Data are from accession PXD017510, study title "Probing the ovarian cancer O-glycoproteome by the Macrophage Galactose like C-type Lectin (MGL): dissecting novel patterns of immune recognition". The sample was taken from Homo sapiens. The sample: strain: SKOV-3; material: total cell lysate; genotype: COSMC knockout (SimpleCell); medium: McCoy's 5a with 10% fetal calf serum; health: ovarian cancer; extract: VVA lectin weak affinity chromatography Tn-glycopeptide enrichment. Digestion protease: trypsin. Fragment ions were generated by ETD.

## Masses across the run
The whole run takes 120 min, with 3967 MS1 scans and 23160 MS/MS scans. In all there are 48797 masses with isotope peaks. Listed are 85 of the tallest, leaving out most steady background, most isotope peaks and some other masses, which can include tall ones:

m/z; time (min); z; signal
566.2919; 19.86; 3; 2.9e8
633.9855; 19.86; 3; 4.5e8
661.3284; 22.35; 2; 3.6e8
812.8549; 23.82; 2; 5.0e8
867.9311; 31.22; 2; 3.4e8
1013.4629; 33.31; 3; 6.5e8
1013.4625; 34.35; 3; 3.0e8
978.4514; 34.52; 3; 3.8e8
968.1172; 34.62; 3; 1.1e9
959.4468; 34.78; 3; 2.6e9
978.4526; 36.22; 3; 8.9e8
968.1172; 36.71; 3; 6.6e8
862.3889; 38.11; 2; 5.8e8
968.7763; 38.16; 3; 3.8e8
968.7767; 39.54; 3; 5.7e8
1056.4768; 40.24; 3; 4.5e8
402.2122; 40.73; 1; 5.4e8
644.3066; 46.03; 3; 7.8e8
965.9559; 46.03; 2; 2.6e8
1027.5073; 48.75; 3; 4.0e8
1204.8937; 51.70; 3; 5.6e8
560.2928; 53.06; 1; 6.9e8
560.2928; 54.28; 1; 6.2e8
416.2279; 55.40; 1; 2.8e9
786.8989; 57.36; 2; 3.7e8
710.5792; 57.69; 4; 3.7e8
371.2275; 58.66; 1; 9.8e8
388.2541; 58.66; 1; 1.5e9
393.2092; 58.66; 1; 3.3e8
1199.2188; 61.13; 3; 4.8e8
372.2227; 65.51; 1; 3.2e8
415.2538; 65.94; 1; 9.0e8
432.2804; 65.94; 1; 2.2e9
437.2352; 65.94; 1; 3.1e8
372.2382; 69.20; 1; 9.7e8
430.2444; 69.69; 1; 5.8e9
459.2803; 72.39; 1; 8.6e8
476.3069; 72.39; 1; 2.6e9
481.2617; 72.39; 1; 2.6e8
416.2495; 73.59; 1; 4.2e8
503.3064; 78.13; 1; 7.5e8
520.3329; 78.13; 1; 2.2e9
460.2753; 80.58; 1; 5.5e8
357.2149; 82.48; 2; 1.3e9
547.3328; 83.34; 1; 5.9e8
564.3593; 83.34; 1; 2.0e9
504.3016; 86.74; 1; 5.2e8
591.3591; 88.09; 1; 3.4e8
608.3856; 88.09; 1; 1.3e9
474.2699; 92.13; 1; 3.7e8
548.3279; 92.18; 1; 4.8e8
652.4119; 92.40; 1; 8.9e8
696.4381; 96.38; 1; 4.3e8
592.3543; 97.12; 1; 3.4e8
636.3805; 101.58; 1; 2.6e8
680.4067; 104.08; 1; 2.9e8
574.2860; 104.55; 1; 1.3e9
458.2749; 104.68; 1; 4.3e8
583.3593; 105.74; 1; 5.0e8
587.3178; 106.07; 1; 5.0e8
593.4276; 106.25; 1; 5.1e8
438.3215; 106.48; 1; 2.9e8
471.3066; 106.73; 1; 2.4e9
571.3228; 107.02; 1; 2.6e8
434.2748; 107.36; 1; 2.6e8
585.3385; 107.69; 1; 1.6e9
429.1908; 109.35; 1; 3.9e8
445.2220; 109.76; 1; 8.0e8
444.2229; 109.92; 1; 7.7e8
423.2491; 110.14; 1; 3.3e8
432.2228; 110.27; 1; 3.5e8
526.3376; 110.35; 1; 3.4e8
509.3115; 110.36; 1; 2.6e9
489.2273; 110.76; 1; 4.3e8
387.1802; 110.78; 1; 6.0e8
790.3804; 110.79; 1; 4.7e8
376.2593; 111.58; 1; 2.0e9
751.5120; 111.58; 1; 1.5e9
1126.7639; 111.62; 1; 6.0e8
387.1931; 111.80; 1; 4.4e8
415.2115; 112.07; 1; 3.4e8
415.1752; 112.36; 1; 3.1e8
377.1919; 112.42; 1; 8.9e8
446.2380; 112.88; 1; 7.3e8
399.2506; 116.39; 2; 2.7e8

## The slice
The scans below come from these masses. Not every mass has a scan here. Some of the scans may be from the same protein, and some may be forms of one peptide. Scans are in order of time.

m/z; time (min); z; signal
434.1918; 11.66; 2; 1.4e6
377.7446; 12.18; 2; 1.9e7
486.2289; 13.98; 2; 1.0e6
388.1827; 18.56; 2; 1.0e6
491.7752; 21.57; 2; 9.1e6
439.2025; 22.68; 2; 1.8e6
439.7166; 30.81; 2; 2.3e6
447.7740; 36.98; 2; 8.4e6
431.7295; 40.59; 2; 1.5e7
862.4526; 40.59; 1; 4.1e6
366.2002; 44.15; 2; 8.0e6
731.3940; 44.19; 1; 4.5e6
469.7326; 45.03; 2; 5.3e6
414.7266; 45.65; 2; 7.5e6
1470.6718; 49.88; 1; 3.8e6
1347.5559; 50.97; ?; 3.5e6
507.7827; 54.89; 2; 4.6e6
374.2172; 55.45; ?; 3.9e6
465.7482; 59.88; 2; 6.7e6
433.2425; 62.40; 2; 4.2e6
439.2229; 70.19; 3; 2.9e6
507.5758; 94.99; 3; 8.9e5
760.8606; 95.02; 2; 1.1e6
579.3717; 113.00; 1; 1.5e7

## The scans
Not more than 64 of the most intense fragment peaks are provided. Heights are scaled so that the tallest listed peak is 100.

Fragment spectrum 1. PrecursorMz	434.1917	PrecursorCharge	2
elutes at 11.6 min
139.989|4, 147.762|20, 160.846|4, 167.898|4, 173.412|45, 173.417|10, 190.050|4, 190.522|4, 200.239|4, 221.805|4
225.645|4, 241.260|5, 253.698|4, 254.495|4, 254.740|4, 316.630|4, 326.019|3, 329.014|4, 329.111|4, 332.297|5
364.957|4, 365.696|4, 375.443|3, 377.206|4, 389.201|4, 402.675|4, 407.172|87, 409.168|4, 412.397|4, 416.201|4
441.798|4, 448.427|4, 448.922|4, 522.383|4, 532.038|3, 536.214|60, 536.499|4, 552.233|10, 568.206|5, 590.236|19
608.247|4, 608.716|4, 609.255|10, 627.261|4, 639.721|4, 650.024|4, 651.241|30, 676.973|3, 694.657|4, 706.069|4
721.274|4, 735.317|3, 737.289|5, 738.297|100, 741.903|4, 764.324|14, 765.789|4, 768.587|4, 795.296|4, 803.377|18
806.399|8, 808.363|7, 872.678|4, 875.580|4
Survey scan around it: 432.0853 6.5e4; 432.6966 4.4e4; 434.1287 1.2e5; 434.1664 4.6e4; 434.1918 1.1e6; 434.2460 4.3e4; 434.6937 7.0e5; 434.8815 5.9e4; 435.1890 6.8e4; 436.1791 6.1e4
Fragment matches: 552.233 y4 | 407.172 z3 +M[+15.9949]EK | 536.214 z4 +E | 651.241 z5 +D | 764.324 z6 +L | 609.255 c5 | 738.297 c6 +E | 608.247 c5-H | 737.289 c6-H
Sequence: SLDEM[+15.9949]EK (prob. 99%)

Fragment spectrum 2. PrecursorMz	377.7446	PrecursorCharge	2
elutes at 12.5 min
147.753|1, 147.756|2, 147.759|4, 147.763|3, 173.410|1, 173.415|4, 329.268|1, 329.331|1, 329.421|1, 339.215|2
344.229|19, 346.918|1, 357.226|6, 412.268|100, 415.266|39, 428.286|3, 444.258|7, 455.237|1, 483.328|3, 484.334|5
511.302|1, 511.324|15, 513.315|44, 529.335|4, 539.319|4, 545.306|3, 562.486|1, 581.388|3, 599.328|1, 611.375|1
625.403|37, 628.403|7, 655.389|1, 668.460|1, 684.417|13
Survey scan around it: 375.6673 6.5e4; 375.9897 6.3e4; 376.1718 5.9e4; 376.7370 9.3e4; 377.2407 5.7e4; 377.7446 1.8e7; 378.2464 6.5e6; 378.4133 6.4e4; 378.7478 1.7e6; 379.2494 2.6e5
Fragment matches: 428.286 y4 | 529.335 y5 +T | 412.268 z4 | 513.315 z5 +T | 344.229 c3 +KPT | 415.266 c4 +A | 625.403 c6 +IP | 611.375 z6+H
Sequence: KPTAIPK (prob. 98%)

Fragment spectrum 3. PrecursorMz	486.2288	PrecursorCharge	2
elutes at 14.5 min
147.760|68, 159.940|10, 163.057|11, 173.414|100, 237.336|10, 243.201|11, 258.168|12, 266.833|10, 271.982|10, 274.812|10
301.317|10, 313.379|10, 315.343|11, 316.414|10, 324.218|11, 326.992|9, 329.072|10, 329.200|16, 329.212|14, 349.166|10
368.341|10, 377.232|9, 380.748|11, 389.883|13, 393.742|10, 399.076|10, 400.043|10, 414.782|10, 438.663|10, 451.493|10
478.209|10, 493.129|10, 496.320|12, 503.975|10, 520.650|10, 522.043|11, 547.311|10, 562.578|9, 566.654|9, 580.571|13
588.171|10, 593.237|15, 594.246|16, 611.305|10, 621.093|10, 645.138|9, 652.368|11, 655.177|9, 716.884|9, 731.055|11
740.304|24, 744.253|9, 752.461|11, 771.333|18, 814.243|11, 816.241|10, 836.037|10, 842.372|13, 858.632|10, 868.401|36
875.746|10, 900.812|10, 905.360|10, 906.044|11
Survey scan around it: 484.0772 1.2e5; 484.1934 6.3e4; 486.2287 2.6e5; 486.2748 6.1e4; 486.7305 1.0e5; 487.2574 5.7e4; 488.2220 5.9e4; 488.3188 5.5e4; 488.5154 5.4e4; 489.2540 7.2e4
Fragment matches: 349.166 z3 +M[+15.9949]AK | 593.237 z5 +ED | 740.304 z6 +F | 868.401 z7 +K | 771.333 c6 | 842.372 c7 +A | 594.246 z5+H
Sequence: SKFEDM[+15.9949]AK (prob. 45%) or SKFDEM[+15.9949]AK (prob. 45%)

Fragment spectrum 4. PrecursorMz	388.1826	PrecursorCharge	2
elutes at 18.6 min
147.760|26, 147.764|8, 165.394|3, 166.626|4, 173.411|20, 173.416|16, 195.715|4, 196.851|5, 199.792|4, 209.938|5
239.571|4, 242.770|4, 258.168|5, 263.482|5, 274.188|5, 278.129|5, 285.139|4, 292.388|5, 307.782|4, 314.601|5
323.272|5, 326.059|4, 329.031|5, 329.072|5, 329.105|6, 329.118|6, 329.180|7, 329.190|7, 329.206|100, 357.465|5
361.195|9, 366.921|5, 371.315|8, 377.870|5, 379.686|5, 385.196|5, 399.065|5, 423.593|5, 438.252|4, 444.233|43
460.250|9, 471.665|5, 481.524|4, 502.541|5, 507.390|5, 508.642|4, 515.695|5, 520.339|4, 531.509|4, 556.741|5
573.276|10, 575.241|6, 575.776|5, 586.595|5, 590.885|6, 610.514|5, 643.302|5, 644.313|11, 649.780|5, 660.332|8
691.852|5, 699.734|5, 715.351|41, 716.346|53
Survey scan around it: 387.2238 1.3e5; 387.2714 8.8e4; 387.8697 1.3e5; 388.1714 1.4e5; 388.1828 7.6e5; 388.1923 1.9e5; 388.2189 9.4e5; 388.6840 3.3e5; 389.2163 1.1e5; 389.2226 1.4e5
Fragment matches: 274.188 y2 +VR | 460.250 y4 +DA | 660.332 y6 +AE | 258.168 z2 +VR | 329.206 z3 +A | 444.233 z4 +D | 573.276 z5 +E | 644.313 z6 +A
Sequence: DAEDAVR (prob. 99%)

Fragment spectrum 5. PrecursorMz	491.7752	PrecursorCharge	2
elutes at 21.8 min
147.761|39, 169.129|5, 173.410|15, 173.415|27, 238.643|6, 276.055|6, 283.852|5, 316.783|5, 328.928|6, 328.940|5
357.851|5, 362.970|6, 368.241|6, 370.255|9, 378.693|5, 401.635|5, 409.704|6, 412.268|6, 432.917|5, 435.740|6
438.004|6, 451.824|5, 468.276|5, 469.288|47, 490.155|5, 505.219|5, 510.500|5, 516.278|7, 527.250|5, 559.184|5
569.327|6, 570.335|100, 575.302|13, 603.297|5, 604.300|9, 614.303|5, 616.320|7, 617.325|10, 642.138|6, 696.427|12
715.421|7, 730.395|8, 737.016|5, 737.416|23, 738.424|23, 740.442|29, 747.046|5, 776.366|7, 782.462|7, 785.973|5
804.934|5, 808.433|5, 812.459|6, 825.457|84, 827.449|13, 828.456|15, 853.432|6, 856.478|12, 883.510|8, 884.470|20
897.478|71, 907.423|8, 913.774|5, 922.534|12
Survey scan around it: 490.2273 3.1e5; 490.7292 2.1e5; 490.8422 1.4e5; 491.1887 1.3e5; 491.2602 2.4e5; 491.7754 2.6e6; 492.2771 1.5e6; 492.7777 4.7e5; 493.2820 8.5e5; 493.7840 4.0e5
Fragment matches: 616.320 z6 | 368.241 c3 +RPP | 469.288 c4 +T | 570.335 c5 +T | 738.424 c7 +AP | 825.457 c8 +S | 516.278 z5+H | 617.325 z6+H | 468.276 c4-H | 569.327 c5-H | 737.416 c7-H
Sequence: RPPTTAPSR (prob. 99%)

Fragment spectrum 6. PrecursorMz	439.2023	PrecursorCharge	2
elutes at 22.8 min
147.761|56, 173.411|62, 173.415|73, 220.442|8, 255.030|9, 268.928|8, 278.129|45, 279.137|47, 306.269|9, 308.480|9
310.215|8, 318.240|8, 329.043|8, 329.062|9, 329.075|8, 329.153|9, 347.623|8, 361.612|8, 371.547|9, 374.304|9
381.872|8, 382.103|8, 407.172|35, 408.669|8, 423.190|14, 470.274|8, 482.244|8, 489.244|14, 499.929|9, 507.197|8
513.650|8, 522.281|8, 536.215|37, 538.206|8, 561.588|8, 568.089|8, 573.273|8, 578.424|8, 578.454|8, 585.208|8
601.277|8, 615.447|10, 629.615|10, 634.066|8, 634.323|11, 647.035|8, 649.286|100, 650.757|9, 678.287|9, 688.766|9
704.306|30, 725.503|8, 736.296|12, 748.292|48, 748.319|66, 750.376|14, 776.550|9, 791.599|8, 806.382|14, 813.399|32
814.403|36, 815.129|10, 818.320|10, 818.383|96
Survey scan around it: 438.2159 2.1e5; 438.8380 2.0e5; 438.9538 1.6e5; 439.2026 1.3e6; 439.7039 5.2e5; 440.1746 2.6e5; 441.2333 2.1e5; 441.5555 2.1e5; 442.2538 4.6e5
Fragment matches: 423.190 y3 +EM[+15.9949]K | 649.286 y5 +PE | 278.129 z2 +M[+15.9949]K | 407.172 z3 +E | 536.215 z4 +E | 748.292 z6 +DP | 601.277 c5 | 748.319 c6 +M[+15.9949] | 279.137 z2+H
Sequence: LDPEEM[+15.9949]K (prob. 99%)

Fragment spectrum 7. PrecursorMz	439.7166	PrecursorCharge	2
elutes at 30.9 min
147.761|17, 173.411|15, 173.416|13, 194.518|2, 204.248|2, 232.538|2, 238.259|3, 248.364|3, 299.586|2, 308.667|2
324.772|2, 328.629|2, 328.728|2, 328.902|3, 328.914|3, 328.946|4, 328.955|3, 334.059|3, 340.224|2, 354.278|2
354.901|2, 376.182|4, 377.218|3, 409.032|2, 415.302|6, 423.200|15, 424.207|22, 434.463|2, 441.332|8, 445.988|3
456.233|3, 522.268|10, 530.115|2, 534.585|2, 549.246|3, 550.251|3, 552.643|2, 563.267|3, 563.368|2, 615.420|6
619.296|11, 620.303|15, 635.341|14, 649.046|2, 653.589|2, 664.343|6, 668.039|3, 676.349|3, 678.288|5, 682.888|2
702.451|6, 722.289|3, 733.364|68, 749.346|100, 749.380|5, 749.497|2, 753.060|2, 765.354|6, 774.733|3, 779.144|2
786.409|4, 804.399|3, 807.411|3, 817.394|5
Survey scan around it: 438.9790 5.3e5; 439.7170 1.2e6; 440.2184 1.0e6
Fragment matches: 635.341 y5 | 749.380 y6 +N | 423.200 z3 +YEK | 522.268 z4 +V | 733.364 z6 +NP | 620.303 c5 | 749.346 c6 +E | 424.207 z3+H | 456.233 c4-H | 619.296 c5-H
Sequence: ENPVYEK (prob. 99%)

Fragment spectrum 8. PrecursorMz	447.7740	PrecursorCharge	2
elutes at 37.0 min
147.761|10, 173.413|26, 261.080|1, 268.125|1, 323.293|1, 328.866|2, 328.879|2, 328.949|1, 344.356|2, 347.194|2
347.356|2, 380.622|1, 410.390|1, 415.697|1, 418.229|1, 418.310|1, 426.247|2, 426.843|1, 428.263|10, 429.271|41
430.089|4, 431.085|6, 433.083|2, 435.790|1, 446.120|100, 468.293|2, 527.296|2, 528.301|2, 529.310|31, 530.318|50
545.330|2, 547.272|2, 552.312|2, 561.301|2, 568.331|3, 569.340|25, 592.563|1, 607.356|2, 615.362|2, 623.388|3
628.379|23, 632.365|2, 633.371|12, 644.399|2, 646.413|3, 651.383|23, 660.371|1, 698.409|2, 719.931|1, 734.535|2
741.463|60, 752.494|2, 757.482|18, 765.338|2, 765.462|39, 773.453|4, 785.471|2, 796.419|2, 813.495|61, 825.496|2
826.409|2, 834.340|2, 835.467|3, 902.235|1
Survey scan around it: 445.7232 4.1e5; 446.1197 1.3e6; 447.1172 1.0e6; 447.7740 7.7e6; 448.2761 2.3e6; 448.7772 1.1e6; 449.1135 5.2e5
Fragment matches: 545.330 y5 | 644.399 y6 +V | 757.482 y7 +L | 428.263 z4 | 529.310 z5 +T | 628.379 z6 +V | 741.463 z7 +L | 468.293 c4 | 569.340 c5 +T | 765.462 c7 +VP | 429.271 z4+H | 530.318 z5+H | 568.331 c5-H
Sequence: HLVTTVPK (prob. 99%)

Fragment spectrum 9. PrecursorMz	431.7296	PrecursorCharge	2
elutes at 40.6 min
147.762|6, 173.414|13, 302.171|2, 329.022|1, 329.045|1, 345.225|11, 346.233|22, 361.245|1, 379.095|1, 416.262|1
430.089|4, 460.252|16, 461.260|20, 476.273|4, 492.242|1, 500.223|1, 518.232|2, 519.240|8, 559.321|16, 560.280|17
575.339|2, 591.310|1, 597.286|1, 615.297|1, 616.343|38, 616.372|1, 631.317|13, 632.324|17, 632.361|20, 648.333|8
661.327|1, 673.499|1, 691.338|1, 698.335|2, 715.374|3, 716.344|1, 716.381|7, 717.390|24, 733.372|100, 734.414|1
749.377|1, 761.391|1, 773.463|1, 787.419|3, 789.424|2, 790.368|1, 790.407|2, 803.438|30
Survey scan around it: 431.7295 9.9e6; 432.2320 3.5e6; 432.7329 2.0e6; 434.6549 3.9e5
Fragment matches: 361.245 y3 +LTK | 476.273 y4 +D | 575.339 y5 +V | 632.361 y6 +G | 345.225 z3 +LTK | 460.252 z4 +D | 559.321 z5 +V | 616.343 z6 +G | 717.390 z7 +T | 519.240 c5 | 632.324 c6 +L | 733.372 c7 +T | 346.233 z3+H | 461.260 z4+H | 518.232 c5-H | 631.317 c6-H
Sequence: ETGVDLTK (prob. 99%)

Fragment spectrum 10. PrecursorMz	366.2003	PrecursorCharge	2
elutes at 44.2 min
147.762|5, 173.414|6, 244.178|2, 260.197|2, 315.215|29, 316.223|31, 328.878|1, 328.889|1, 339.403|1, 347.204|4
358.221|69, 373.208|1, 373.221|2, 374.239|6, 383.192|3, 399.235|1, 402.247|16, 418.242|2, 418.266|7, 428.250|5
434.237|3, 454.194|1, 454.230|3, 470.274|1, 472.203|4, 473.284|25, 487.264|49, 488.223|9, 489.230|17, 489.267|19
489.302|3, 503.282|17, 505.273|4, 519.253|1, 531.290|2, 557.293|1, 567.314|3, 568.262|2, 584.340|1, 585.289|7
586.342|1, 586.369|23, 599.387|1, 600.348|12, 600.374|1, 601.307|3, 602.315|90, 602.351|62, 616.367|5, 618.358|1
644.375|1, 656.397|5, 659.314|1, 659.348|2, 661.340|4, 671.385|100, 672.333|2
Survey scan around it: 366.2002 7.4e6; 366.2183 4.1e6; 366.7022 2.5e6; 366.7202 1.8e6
Fragment matches: 374.239 y4 | 503.282 y5 +E | 616.367 y6 +L | 358.221 z4 | 487.264 z5 +E | 600.348 z6 +L | 602.315 c6 | 601.307 c6-H
Sequence: DLEGIGK (prob. 90%) or DLEGGIK (prob. 10%)

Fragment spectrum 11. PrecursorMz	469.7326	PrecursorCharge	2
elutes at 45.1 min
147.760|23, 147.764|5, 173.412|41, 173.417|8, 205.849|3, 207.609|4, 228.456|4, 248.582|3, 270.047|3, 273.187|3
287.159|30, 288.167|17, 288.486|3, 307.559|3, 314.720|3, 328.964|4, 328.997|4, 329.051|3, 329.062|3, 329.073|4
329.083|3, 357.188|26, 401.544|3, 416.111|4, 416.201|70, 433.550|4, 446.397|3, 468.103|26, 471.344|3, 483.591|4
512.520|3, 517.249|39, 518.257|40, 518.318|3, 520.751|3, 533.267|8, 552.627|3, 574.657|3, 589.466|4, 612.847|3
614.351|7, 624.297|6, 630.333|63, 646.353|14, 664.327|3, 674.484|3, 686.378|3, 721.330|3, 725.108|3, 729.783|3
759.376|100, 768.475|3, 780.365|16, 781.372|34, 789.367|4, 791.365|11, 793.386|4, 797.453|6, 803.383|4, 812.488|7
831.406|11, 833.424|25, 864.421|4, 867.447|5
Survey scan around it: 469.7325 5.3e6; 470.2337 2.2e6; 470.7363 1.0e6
Fragment matches: 533.267 y4 | 646.353 y5 +I | 287.159 z2 +QR | 416.201 z3 +E | 517.249 z4 +T | 630.333 z5 +I | 759.376 z6 +E | 781.372 c6 | 288.167 z2+H | 518.257 z4+H | 780.365 c6-H
Sequence: YEITEQR (prob. 99%)

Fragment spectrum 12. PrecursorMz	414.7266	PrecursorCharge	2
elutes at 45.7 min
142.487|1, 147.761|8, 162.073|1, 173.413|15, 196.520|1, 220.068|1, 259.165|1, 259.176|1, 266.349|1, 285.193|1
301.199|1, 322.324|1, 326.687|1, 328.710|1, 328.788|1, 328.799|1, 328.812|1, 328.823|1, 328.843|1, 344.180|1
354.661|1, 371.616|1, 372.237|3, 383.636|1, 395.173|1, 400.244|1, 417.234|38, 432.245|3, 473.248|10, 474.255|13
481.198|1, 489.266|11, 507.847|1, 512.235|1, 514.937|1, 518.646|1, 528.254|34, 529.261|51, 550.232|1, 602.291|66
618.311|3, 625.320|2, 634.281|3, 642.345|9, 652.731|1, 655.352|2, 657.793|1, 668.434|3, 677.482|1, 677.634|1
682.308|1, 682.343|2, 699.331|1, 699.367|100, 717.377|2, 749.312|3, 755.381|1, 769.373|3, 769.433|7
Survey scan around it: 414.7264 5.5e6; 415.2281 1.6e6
Fragment matches: 432.245 y4 | 489.266 y5 +G | 618.311 y6 +E | 301.199 z3 +LGK | 473.248 z5 +GD | 602.291 z6 +E | 529.261 c5 | 642.345 c6 +L | 699.367 c7 +G | 417.234 z4+H | 474.255 z5+H | 528.254 c5-H
Sequence: LPEGDLGK (prob. 99%)

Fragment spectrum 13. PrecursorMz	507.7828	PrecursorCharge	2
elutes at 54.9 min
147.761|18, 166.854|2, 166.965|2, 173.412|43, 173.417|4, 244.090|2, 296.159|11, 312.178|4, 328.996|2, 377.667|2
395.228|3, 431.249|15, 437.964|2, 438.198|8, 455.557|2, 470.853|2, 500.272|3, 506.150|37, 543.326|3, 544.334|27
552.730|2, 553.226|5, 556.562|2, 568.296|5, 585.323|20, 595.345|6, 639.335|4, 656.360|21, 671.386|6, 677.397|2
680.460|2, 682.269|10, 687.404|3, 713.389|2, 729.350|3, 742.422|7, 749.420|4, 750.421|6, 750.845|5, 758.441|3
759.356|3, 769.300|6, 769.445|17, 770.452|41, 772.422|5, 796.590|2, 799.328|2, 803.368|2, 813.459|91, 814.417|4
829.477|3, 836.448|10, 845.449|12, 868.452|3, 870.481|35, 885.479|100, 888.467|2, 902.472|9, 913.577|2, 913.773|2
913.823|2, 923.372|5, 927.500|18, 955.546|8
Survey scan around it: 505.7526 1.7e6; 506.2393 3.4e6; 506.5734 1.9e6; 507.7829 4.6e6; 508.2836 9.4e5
Fragment matches: 814.417 z9 | 927.500 z10 +L | 885.479 c10
Sequence: ALASAAGQTPK (prob. 98%)

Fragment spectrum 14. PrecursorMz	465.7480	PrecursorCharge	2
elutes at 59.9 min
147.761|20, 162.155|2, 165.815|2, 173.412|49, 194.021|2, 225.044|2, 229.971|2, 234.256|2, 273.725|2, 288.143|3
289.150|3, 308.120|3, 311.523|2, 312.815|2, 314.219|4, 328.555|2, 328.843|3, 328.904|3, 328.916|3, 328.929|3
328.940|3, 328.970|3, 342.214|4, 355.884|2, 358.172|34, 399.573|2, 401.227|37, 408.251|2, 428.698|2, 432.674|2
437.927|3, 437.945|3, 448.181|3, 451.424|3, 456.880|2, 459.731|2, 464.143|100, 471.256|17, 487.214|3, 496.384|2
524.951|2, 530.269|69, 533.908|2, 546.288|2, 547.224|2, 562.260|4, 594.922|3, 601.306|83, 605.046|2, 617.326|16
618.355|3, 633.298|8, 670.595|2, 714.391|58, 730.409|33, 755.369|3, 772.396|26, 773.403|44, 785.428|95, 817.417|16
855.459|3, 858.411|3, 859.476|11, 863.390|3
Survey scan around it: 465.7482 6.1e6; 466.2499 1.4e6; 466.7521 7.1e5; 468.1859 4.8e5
Fragment matches: 546.288 y4 | 617.326 y5 +A | 730.409 y6 +I | 288.143 z2 +ER | 401.227 z3 +L | 530.269 z4 +E | 601.306 z5 +A | 714.391 z6 +I | 785.428 z7 +A | 773.403 c7 | 289.150 z2+H | 772.396 c7-H
Sequence: EAIAELER (prob. 99%)

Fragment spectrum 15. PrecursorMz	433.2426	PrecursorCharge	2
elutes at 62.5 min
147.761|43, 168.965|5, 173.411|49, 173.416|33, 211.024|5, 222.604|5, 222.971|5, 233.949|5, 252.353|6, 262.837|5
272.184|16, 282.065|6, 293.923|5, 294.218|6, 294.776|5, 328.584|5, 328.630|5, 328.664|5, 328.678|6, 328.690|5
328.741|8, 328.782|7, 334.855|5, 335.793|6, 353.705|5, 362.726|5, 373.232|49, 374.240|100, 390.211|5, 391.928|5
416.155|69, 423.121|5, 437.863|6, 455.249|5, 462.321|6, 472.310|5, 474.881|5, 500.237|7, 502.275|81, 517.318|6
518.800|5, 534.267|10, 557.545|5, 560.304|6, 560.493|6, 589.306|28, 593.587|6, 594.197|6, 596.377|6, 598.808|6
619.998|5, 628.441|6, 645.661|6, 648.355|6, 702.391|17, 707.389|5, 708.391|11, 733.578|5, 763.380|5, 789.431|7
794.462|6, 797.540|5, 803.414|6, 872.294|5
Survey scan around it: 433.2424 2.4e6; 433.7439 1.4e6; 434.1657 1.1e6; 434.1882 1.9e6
Fragment matches: 272.184 z2 +LR | 373.232 z3 +T | 502.275 z4 +E | 589.306 z5 +S | 702.391 z6 +I | 708.391 c6 | 374.240 z3+H | 707.389 c6-H
Sequence: FISETLR (prob. 99%)

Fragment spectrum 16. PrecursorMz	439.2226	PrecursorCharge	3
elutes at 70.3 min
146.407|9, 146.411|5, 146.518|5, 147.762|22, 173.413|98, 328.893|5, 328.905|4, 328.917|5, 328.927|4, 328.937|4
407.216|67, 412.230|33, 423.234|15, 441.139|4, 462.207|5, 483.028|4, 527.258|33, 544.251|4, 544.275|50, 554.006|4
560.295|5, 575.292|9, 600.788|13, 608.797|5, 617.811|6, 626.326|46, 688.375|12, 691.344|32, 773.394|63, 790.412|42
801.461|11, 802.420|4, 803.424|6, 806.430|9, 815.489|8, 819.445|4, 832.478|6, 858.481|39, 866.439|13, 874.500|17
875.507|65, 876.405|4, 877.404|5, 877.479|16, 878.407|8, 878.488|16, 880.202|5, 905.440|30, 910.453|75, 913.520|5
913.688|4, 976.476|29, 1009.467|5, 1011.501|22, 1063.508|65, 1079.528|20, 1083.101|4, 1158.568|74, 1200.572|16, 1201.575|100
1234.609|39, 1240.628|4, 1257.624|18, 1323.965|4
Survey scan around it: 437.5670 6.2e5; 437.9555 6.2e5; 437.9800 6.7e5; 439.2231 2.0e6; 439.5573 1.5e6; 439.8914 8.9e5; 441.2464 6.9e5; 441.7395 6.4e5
Fragment matches: 423.234 y3 +TFR | 560.295 y4 +H | 806.430 y6 +VF | 1079.528 y9 +SAD | 407.216 z3 +TFR | 544.275 z4 +H | 691.344 z5 +F | 790.412 z6 +V | 905.440 z7 +D | 976.476 z8 +A | 1063.508 z9 +S | 1200.572 z10 +H | 600.788 z10++ | 412.230 c4 | 527.258 c5 +D | 626.326 c6 +V | 773.394 c7 +F | 910.453 c8 +H | 1011.501 c9 +T | 1158.568 c10 +F | 1201.575 z10+H
Sequence: VHSADVFHTFR (prob. 99%)

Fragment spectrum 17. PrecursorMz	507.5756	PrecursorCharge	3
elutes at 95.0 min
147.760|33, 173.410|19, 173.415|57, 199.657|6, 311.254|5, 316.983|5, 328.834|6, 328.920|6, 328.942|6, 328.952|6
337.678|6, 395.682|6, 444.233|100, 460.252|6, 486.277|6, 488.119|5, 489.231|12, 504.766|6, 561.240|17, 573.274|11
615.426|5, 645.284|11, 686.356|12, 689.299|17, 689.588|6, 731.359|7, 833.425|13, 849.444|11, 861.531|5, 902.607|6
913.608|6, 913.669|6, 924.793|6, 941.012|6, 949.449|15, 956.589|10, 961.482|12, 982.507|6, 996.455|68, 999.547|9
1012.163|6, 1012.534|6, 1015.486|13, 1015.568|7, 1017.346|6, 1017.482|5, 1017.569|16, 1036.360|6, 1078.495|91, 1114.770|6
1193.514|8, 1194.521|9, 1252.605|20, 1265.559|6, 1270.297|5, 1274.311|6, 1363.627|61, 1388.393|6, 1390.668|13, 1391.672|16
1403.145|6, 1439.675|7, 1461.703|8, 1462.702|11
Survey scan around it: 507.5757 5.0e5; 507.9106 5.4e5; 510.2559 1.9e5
Fragment matches: 460.252 y4 | 849.444 y7 +FLE | 444.233 z4 | 573.274 z5 +E | 686.356 z6 +L | 833.425 z7 +F | 961.482 z8 +Q | 1252.605 z10 +QY | 561.240 c4 | 689.299 c5 +Q | 949.449 c7 +FL | 1078.495 c8 +E | 1193.514 c9 +D | 1363.627 c11 +AV | 1390.668 z11+H | 1194.521 c9 13C | 1391.672 z11+H 13C
Sequence: DHQYQFLEDAVR (prob. 99%)

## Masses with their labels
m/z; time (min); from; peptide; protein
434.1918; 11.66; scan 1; SLDEM[+15.9949]EK; SFPQ
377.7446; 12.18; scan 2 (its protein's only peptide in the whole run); KPTAIPK; CD99 (rests on one peptide)
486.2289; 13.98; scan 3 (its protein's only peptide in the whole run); SKFEDM[+15.9949]AK (only a guess); HMGB2, if the peptide is right (rests on one peptide)
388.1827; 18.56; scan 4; DAEDAVR; SRSF7
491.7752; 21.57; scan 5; RPPTTAPSR; AGRN
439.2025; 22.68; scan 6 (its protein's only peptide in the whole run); LDPEEM[+15.9949]K; TOMM5 (rests on one peptide)
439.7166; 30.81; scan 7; ENPVYEK; RPL5
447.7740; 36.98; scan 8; HLVTTVPK; VCAN
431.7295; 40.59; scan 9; ETGVDLTK; HSPA9
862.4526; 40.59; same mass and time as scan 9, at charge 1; ETGVDLTK; HSPA9
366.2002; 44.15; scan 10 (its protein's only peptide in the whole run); DLEGIGK; DST (rests on one peptide)
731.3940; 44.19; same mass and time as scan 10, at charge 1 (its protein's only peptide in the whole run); DLEGIGK; DST (rests on one peptide)
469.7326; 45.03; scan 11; YEITEQR; RPL6
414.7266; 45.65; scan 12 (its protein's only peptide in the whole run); LPEGDLGK; EIF5A (or a close relative) (rests on one peptide)
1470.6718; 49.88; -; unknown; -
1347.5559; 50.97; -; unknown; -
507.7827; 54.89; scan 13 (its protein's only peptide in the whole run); ALASAAGQTPK; E2F2 (rests on one peptide)
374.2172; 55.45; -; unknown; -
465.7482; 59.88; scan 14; EAIAELER; PLEC
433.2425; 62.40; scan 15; FISETLR; PLEC
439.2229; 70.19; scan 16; VHSADVFHTFR; PTGIS
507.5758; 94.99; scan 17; DHQYQFLEDAVR; TRIM28
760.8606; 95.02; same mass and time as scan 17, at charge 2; DHQYQFLEDAVR; TRIM28
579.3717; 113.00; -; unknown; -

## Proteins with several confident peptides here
- Scans 14 and 15: 2 peptides of Plectin (PLEC, Q15149). These scans cover residues 1473-1479 and 2587-2594 of its 4684 residues.